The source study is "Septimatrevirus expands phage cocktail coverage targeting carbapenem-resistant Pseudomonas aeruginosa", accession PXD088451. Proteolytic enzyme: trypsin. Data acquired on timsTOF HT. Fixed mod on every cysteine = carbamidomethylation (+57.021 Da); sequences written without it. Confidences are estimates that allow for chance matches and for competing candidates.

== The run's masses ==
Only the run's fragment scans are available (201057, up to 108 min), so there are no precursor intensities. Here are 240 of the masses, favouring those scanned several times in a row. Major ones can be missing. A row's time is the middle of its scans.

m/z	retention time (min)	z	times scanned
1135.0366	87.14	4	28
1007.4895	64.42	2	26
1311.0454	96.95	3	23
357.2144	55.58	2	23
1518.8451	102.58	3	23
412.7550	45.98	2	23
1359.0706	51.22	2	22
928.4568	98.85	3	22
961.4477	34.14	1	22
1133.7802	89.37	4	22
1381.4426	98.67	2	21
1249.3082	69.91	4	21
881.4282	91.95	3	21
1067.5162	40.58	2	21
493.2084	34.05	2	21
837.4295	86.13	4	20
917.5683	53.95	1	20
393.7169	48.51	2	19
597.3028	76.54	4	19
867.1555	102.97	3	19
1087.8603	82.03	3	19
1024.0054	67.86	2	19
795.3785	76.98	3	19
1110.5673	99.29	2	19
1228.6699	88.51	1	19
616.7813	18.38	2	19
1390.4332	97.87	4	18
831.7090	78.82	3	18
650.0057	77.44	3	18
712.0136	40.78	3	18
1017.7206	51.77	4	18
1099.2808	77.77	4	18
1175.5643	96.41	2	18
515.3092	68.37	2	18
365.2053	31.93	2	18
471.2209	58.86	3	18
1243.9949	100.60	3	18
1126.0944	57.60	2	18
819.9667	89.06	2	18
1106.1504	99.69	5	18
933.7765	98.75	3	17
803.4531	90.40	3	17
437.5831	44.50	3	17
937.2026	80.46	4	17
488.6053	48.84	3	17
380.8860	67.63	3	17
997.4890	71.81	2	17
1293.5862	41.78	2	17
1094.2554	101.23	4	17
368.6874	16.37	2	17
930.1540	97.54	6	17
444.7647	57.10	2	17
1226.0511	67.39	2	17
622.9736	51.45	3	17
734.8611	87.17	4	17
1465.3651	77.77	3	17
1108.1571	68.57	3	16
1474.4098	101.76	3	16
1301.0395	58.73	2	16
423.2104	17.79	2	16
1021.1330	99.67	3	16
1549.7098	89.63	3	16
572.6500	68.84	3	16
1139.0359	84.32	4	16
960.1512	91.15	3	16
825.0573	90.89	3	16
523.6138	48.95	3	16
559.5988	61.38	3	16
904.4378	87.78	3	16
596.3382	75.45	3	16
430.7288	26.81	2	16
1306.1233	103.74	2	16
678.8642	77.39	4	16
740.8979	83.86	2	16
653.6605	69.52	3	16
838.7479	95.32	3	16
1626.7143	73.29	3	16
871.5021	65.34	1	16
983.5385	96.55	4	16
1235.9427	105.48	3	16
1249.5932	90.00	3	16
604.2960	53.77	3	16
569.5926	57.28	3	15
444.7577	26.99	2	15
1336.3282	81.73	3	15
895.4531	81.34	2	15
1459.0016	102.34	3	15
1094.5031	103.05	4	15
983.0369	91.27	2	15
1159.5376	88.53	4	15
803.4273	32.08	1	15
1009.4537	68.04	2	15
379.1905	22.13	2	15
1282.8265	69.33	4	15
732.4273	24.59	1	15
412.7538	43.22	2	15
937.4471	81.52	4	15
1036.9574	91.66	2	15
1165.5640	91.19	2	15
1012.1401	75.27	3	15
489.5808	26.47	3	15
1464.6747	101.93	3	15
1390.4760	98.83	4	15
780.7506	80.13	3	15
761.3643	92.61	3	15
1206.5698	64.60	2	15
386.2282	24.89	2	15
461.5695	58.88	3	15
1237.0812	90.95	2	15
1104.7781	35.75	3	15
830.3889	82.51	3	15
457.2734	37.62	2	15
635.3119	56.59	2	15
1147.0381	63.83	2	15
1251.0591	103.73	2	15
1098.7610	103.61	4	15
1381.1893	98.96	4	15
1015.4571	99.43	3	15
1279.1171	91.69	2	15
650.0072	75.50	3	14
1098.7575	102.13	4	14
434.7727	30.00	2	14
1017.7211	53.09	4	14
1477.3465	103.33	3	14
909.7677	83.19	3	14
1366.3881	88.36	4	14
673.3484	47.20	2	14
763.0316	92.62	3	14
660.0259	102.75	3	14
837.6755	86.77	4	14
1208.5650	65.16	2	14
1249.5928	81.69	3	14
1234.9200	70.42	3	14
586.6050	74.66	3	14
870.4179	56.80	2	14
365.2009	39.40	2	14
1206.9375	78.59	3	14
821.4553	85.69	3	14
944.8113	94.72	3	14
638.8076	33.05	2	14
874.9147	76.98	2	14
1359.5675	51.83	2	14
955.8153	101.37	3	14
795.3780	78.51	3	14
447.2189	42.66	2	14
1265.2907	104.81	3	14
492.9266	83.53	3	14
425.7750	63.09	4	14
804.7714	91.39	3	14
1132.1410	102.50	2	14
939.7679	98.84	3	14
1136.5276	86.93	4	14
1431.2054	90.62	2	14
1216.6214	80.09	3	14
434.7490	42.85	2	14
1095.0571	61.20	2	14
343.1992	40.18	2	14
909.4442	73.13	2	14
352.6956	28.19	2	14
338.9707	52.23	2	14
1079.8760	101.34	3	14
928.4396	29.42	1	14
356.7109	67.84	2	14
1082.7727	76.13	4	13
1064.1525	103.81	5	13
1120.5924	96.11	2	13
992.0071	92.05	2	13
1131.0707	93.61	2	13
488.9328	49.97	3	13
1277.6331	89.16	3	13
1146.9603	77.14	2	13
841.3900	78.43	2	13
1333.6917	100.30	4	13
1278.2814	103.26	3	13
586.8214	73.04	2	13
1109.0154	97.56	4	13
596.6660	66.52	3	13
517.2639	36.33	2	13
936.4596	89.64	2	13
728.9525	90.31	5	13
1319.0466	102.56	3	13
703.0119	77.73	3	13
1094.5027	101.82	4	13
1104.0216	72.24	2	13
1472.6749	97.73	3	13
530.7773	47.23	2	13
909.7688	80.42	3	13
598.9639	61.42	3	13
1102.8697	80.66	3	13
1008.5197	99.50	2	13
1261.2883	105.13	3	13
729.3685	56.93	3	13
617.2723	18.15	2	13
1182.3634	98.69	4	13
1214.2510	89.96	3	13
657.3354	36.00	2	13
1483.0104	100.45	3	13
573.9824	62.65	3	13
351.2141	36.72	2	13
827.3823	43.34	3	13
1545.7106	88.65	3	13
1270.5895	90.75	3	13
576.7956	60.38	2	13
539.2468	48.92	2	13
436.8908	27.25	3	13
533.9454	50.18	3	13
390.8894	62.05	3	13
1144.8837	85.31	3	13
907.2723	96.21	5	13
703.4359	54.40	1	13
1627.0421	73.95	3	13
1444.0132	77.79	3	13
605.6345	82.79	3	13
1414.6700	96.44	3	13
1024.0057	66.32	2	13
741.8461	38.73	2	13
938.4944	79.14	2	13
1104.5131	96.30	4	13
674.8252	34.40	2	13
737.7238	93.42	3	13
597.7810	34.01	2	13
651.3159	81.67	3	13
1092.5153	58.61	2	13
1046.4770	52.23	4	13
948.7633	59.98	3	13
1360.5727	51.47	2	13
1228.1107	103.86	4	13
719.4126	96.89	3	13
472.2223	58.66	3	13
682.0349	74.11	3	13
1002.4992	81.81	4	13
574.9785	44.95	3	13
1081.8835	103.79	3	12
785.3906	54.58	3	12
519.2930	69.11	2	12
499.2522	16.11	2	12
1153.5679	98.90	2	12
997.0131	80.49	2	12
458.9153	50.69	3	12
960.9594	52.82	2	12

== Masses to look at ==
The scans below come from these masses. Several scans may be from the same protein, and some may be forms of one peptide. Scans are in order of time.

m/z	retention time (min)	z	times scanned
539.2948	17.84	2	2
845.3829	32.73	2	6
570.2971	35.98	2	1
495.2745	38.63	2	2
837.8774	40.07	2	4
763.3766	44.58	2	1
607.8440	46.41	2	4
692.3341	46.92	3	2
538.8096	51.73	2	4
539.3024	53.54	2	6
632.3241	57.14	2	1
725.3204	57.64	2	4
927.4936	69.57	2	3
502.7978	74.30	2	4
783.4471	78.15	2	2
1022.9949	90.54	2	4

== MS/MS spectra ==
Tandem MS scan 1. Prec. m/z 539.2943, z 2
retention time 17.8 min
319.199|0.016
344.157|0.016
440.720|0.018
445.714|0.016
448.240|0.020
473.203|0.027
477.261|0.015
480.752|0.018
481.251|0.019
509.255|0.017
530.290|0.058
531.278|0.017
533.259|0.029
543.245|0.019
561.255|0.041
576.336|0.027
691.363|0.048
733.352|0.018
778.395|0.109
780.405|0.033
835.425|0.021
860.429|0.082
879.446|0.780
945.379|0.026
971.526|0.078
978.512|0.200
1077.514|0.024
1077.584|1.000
Identified fragments: y3 (319.199) | y4 (448.240) | y9-H2O++ (480.752) | y9-NH3++ (481.251) | prec-H2O++ (530.290) | y5 (576.336) | y6 (691.363) | y7 (778.395) | b8 (860.429) | y8 (879.446) | y9 (978.512) | prec (1077.584)
ID: VVTSDKETAK
Probability correct: 99%

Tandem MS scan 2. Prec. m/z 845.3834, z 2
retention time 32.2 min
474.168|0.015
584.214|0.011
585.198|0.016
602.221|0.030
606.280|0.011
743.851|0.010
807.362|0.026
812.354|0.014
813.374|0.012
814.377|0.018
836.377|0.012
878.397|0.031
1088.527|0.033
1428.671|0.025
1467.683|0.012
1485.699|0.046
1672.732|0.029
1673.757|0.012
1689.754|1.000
Identified fragments: b5 (474.168) | b6-H2O (584.214) | b6-NH3 (585.198) | b6 (602.221) | y6 (606.280) | y8 (807.362) | b8 (812.354) | prec-CH4SO++ (813.374) | prec-H2O++ (836.377) | y9 (878.397) | y11 (1088.527) | y14 (1428.671) | y15-H2O (1467.683) | y15 (1485.699) | prec (1689.754)
ID: GM(+15.99)GPDQPIASNSTADGR
Probability correct: 90%

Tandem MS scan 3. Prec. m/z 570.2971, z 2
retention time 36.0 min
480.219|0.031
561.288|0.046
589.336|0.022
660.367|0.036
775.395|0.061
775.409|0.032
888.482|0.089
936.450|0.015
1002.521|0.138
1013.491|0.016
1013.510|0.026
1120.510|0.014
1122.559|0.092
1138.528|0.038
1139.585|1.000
Identified fragments: b4 (480.219) | prec-H2O++ (561.288) | y5 (589.336) | y6 (660.367) | y7 (775.395) | y8 (888.482) | y9 (1002.521) | prec (1139.585)
ID: HNLDATAIER
Probability correct: 99%

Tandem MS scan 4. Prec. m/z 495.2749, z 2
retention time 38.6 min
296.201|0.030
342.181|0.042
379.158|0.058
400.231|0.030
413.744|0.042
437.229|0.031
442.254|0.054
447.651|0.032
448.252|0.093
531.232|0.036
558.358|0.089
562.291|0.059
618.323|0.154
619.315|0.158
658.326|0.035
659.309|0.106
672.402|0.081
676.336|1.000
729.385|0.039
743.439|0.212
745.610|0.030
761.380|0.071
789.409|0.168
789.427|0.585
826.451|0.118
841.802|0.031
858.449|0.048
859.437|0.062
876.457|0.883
Identified fragments: b3-H2O (296.201) | y4 (448.252) | y5 (562.291) | y6 (619.315) | y7-H2O (658.326) | y7-NH3 (659.309) | y7 (676.336) | y8 (789.427) | y9-H2O (858.449) | y9-NH3 (859.437) | y9 (876.457)
ID: ISLGGNSSVR
Probability correct: 99%

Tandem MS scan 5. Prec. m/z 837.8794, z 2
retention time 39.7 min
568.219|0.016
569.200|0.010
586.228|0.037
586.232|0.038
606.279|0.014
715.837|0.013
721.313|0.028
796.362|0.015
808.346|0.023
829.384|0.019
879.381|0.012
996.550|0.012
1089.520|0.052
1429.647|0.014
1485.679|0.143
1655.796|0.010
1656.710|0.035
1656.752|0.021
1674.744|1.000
Identified fragments: b6-H2O (568.219) | b6-NH3 (569.200) | b6 (586.228) | y6 (606.279) | y7 (721.313) | b8 (796.362) | y8 (808.346) | y9 (879.381) | y11 (1089.520) | y14 (1429.647) | prec (1674.744)
ID: GMGPDQPIASN(+0.98)STADGR
Probability correct: 90%

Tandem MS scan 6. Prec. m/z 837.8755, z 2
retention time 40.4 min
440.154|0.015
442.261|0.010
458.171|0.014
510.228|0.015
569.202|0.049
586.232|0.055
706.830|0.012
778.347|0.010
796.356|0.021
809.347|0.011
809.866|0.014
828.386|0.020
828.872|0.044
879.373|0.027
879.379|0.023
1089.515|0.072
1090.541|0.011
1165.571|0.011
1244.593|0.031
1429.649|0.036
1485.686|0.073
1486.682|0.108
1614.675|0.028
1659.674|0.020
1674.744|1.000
The same precursor as scan 5. Recurring here: that scan's b6, b8, y9, y11 and y14.
Identified fragments: b5-H2O (440.154) | b5 (458.171) | b6-NH3 (569.202) | b6 (586.232) | y14-NH3++ (706.830) | b8-H2O (778.347) | b8 (796.356) | y16++ (809.347) | prec-H2O++ (828.872) | y9 (879.379) | y11 (1089.515) | y14 (1429.649) | y15 (1486.682) | prec (1674.744)
ID: GMGPDQPIASN(+0.98)STADGR
Probability correct: 75%
Competing matches: another sequence or form 25%

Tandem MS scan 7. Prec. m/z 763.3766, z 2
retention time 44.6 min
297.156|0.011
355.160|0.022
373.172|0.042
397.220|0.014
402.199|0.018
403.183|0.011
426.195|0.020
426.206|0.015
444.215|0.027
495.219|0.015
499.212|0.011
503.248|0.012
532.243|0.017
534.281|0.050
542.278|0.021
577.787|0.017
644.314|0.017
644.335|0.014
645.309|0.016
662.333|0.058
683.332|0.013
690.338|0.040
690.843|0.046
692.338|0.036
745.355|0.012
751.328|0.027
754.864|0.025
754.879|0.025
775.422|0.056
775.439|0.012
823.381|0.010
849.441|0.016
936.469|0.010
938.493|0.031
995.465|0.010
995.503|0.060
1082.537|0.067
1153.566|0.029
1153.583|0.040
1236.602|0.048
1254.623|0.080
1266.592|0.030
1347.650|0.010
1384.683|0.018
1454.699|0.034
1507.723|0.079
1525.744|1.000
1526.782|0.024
Identified fragments: b4-H2O (355.160) | b4 (373.172) | y3 (397.220) | int. QHH (403.183) | b5-H2O (426.195) | b5 (444.215) | y4 (534.281) | y5-NH3 (645.309) | y5 (662.333) | y12-H2O++ (683.332) | b13++ (690.338) | b13++ M+1 (690.843) | y12++ (692.338) | b8 (751.328) | prec-NH3++ (754.864) | y6 (775.422) | y7 (938.493) | y8 (995.503) | y9 (1082.537) | y10 (1153.583) | y11-H2O (1236.602) | y11 (1254.623) | b12 (1266.592) | y13 (1454.699) | prec (1525.744)
ID: AAETASGYIQHHLQ
Probability correct: 99%

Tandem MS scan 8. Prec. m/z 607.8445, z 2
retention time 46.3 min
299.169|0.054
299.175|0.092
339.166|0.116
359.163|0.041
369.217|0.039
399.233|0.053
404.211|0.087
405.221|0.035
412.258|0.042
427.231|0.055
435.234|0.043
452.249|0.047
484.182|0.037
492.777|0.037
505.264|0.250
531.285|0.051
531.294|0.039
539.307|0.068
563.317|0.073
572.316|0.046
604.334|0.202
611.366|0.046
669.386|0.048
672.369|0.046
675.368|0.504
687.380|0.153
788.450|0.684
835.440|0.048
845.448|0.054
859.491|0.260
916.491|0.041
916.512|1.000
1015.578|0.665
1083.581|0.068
Identified fragments: b3 (299.169) | b4-NH3 (339.166) | a5 (399.233) | y4 (404.211) | b5 (427.231) | y5 (505.264) | y12-H2O++ (563.317) | y12++ (572.316) | y6 (604.334) | y7 (675.368) | y8 (788.450) | y9 (859.491) | y10 (916.512) | y11 (1015.578)
ID: AQVGALAVTGAEK
Probability correct: 99%

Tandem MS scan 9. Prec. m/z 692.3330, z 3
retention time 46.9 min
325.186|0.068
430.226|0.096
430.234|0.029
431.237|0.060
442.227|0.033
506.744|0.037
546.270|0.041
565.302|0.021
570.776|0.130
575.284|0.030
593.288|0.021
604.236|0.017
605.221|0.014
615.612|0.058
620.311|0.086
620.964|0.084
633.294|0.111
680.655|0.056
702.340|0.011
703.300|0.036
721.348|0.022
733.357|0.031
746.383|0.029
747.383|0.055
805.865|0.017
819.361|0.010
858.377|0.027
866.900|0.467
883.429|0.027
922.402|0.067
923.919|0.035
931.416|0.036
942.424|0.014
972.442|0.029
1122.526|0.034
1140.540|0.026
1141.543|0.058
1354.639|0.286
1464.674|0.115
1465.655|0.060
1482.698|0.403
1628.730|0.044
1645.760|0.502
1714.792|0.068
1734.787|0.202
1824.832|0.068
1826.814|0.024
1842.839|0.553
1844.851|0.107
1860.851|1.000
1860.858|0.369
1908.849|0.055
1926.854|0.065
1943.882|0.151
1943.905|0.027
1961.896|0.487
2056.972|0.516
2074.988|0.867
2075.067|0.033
Identified fragments: b3-H2O (325.186) | b4 (430.226) | y4 (431.237) | y8++ (442.227) | y9++ (506.744) | y5 (546.270) | a5 (565.302) | y10++ (570.776) | b5-H2O (575.284) | b5 (593.288) | y11++ (620.311) | y6 (633.294) | b6 (721.348) | y7 (746.383) | b7-NH3 (819.361) | y15-NH3++ (858.377) | y15++ (866.900) | y8 (883.429) | b17-NH3++ (942.424) | y17-H2O++ (972.442) | y10-H2O (1122.526) | y10 (1140.540) | y12 (1354.639) | y13-H2O (1464.674) | y13-NH3 (1465.655) | y13 (1482.698) | y14-NH3 (1628.730) | y14 (1645.760) | y15-H2O (1714.792) | y16-H2O (1842.839) | y16 (1860.851) | y17-H2O (1943.882) | y17 (1961.896) | prec (2074.988)
ID: LTQSYQDVQEHLSDGAQR
Probability correct: 99%

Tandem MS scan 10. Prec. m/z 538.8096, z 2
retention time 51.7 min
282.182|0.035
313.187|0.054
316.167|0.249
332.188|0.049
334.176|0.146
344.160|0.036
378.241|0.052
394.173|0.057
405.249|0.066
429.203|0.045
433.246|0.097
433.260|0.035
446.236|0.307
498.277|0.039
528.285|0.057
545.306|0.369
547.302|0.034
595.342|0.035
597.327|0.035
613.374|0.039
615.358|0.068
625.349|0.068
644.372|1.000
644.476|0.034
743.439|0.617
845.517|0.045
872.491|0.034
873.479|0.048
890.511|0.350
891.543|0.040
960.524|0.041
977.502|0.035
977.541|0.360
Identified fragments: int. VVN (313.187) | b3-H2O (316.167) | y3 (332.188) | b3 (334.176) | a4 (405.249) | y4-NH3 (429.203) | b4 (433.246) | y4 (446.236) | y5 (545.306) | b6-H2O (613.374) | y6 (644.372) | y7 (743.439) | y8-NH3 (873.479) | y8 (890.511) | y9-NH3 (960.524) | y9 (977.541)
ID: VSFVVVNGQK
Probability correct: 99%

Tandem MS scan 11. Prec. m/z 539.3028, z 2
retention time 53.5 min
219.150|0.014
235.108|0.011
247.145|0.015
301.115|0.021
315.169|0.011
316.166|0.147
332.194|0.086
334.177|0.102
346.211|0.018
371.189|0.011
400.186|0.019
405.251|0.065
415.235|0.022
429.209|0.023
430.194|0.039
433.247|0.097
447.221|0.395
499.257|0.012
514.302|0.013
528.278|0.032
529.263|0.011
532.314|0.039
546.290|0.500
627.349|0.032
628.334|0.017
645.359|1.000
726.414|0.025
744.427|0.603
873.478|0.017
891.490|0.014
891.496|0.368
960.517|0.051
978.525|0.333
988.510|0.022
Against scan 10, the neutral mass is about 0.99 Da heavier. Shared peaks include scan 10's b3, b4 and y3. Shifted by that mass: that scan's y4 to 447.221, y5 to 546.290, y6 to 645.359, y7 to 744.427, y8 to 891.496.
Identified fragments: int. FV-CO (219.150) | int. SF (235.108) | int. FV (247.145) | int. N(+0.98)GQ (301.115) | y3-NH3 (315.169) | b3-H2O (316.166) | y3 (332.194) | b3 (334.177) | int. FVV (346.211) | int. VN(+0.98)GQ (400.186) | a4 (405.251) | b4-H2O (415.235) | y4-H2O (429.209) | y4-NH3 (430.194) | b4 (433.247) | y4 (447.221) | b5-H2O (514.302) | y5-NH3 (529.263) | b5 (532.314) | y5 (546.290) | y6-NH3 (628.334) | y6 (645.359) | y7 (744.427) | y8 (891.496) | y9-H2O (960.517) | y9 (978.525)
ID: VSFVVVN(+0.98)GQK
Probability correct: 99%

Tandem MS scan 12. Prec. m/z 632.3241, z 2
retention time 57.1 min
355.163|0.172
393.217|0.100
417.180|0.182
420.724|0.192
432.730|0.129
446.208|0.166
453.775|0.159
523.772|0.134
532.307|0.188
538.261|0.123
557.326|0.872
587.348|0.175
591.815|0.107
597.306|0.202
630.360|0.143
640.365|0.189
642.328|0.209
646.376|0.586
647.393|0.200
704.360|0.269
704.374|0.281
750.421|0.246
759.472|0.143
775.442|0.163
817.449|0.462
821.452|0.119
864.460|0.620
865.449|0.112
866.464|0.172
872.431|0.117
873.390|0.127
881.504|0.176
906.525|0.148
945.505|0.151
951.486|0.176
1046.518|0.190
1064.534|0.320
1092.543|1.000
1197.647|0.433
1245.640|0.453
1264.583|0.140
Identified fragments: none
ID: no peptide assigned

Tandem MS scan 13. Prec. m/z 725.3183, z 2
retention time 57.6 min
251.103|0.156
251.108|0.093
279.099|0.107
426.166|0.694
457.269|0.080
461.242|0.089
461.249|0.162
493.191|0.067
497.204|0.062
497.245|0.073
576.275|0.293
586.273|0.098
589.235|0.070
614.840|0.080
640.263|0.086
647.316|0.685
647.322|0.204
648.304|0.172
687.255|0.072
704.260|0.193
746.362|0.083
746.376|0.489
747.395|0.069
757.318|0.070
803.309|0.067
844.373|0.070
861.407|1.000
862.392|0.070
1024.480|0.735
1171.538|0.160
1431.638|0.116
Identified fragments: a2 (251.103) | b2 (279.099) | b3 (426.166) | y4 (461.249) | y5 (576.275) | y10++ (586.273) | b4 (589.235) | y6 (647.316) | b5 (704.260) | y7 (746.376) | y8-NH3 (844.373) | y8 (861.407) | y9 (1024.480) | y10 (1171.538)
ID: DYFYDVADQGTR
Probability correct: 99%

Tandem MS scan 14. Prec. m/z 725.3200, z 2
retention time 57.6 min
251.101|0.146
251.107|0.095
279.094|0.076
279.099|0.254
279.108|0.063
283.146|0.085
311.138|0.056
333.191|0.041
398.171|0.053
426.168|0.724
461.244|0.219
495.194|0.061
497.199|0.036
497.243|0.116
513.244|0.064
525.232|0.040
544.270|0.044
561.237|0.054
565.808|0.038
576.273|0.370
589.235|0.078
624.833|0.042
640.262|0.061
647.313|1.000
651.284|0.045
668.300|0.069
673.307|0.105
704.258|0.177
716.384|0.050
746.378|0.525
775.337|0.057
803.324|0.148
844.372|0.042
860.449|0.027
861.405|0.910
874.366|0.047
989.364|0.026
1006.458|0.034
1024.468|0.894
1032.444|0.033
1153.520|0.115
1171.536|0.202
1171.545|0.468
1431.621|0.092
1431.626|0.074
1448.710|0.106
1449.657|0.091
Same precursor as scan 13 and at about the same time. The peaks in common include that scan's b5, y4, y5, y6, y7, y8, y9 and y10.
Identified fragments: a2 (251.101) | b2 (279.099) | int. YF-CO (283.146) | int. YF (311.138) | y3 (333.191) | a3 (398.171) | b3 (426.168) | y4 (461.244) | int. FYDV (525.232) | a4 (561.237) | y5 (576.273) | b4 (589.235) | y6 (647.313) | b5 (704.258) | y7 (746.378) | b6 (803.324) | y8-NH3 (844.372) | y8 (861.405) | b7 (874.366) | y9-H2O (1006.458) | y9 (1024.468) | y10-H2O (1153.520) | y10 (1171.536)
ID: DYFYDVADQGTR
Probability correct: 99%

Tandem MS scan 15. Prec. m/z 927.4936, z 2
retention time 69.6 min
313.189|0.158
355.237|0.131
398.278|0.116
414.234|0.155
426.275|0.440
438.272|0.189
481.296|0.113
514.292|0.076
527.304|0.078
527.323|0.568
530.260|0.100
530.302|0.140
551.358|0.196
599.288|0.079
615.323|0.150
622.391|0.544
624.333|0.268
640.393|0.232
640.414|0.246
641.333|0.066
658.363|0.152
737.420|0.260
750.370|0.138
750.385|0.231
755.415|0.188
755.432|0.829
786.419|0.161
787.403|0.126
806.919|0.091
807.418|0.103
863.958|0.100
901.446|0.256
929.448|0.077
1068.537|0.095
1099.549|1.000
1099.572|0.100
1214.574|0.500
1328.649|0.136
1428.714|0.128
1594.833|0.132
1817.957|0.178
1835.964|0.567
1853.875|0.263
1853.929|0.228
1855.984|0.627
Identified fragments: b4 (355.237) | a5 (398.278) | b5 (426.275) | b6 (527.323) | y4 (530.302) | y10-NH3++ (599.288) | b7-H2O (622.391) | b7 (640.393) | y5-NH3 (641.333) | y5 (658.363) | b8-H2O (737.420) | y13++ (750.370) | b8 (755.432) | y6 (786.419) | y14++ (806.919) | y14++ M+1 (807.418) | y7 (901.446) | b11 (1068.537) | y9 (1099.549) | y10 (1214.574) | y12 (1428.714) | y14-H2O (1594.833)
ID: GALLATLDPTDQQNQLR
Probability correct: 99%

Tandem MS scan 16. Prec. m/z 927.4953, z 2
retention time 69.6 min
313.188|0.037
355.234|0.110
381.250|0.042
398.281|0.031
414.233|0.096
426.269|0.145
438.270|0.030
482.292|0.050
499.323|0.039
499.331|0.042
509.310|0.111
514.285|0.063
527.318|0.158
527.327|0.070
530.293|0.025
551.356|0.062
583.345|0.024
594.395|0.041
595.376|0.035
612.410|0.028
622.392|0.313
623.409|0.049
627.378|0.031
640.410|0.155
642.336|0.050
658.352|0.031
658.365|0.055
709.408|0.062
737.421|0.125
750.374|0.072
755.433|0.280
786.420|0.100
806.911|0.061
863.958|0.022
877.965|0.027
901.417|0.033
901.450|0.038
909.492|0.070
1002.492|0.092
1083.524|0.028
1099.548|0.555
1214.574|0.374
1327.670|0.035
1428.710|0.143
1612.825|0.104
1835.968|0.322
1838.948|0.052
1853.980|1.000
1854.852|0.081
Same precursor as scan 15 and at about the same time. Recurring here: that scan's y5, y6, y7, y9, y10, y12, y13++ and y14++.
Identified fragments: b4 (355.234) | b5 (426.269) | a6 (499.323) | b6-H2O (509.310) | b6 (527.318) | a7 (612.410) | b7-H2O (622.392) | b7 (640.410) | y5 (658.365) | b8-H2O (737.421) | y13++ (750.374) | b8 (755.433) | y6 (786.420) | y14++ (806.911) | y7 (901.450) | y8 (1002.492) | y9 (1099.548) | y10 (1214.574) | y11 (1327.670) | y12 (1428.710) | y14 (1612.825) | prec (1853.980)
ID: GALLATLDPTDQQNQLR
Probability correct: 99%

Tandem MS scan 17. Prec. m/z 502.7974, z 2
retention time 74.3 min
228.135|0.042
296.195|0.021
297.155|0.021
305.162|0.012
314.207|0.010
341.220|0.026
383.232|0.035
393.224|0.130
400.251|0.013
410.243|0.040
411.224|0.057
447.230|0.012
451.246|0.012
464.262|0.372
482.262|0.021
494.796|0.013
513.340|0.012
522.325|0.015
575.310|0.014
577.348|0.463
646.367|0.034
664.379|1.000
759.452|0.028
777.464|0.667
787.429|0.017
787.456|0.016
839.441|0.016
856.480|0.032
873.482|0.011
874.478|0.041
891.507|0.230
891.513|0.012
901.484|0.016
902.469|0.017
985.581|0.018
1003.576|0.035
Identified fragments: b2 (228.135) | int. LSL-H2O (296.195) | y2-NH3 (305.162) | int. LSL (314.207) | b3 (341.220) | y3 (393.224) | b4-H2O (410.243) | b4-NH3 (411.224) | y4 (464.262) | y5 (577.348) | y6-H2O (646.367) | y6 (664.379) | y7-H2O (759.452) | y7 (777.464) | y8-NH3 (874.478) | y8 (891.507)
ID: LNLSLAAFR
Probability correct: 99%

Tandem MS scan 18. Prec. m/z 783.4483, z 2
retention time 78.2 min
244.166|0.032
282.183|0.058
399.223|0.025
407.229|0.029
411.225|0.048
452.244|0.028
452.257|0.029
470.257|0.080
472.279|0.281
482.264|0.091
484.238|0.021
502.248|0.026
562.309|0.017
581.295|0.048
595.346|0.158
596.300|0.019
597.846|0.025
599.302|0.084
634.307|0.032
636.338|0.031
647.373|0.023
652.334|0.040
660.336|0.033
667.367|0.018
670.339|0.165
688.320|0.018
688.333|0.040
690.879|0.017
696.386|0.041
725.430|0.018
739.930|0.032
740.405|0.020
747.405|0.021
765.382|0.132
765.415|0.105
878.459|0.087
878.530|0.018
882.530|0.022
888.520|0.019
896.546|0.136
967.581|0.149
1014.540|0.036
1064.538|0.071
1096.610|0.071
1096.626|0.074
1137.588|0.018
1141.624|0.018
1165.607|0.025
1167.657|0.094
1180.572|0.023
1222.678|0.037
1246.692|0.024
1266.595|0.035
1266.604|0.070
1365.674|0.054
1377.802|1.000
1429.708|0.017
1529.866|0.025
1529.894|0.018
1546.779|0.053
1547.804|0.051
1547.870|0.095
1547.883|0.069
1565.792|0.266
Identified fragments: int. PIA (282.183) | b4 (399.223) | int. PIAE (411.225) | b5-H2O (452.244) | b5 (470.257) | y4 (472.279) | b6-H2O (581.295) | int. PIAEAI (595.346) | b6 (599.302) | b7-H2O (652.334) | b7 (670.339) | y14++ (739.930) | b8-H2O (765.415) | y8-H2O (878.530) | y8 (896.546) | y9 (967.581) | y10 (1096.626) | y11 (1167.657) | y13 (1377.802)
ID: STPIAEAIPTIPLDK
Probability correct: 99%

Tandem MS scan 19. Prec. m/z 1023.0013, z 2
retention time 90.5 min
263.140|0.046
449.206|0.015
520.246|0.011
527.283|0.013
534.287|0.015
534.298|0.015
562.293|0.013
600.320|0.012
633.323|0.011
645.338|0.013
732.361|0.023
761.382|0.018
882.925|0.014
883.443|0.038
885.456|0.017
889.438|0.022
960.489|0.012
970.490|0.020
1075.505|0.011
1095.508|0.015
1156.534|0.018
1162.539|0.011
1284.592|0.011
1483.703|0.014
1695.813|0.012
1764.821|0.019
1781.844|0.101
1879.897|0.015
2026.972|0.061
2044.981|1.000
Identified fragments: y2 (263.140) | b4 (449.206) | b5 (562.293) | y5 (600.320) | b6 (633.323) | b7 (761.382) | b16-H2O++ (882.925) | y7 (883.443) | b8 (889.438) | b9 (960.489) | y8 (970.490) | b10 (1075.505) | y10 (1156.534) | b11 (1162.539) | y11 (1284.592) | y13 (1483.703) | b15 (1695.813) | b16-H2O (1764.821) | b17 (1879.897) | prec (2044.981)
ID: LGYDIAQQADSPWHLSPF
Probability correct: 99%

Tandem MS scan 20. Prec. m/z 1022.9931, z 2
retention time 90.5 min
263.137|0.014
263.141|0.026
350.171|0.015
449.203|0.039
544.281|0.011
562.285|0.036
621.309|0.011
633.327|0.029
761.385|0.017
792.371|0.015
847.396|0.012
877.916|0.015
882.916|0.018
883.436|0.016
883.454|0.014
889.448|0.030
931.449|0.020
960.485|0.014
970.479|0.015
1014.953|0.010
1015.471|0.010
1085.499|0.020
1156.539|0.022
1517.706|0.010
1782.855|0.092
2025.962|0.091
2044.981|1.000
Same precursor as scan 19 and at about the same time. Shared peaks include scan 19's b6, b7, b8, b9, y2, y7, y8 and y10.
Identified fragments: y2 (263.137) | y3 (350.171) | b4 (449.203) | b5-H2O (544.281) | b5 (562.285) | b6 (633.327) | b7 (761.385) | y15-H2O++ (847.396) | b16-H2O++ (882.916) | y7 (883.454) | b8 (889.448) | b17-H2O++ (931.449) | b9 (960.485) | y8 (970.479) | y9 (1085.499) | y10 (1156.539) | b16 (1782.855) | prec (2044.981)
ID: LGYDIAQQADSPWHLSPF
Probability correct: 99%

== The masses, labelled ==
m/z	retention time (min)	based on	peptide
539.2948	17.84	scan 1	VVTSDKETAK
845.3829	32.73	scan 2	GM(+15.99)GPDQPIASNSTADGR
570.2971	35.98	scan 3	HNLDATAIER
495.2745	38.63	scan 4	ISLGGNSSVR
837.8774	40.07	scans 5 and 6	GMGPDQPIASN(+0.98)STADGR
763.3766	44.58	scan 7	AAETASGYIQHHLQ
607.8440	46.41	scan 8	AQVGALAVTGAEK
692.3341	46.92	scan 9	LTQSYQDVQEHLSDGAQR
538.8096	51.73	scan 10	VSFVVVNGQK
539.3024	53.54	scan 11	VSFVVVN(+0.98)GQK
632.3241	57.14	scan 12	unknown
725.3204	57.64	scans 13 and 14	DYFYDVADQGTR
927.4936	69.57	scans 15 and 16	GALLATLDPTDQQNQLR
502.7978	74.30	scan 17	LNLSLAAFR
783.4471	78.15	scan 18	STPIAEAIPTIPLDK
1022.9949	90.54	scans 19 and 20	LGYDIAQQADSPWHLSPF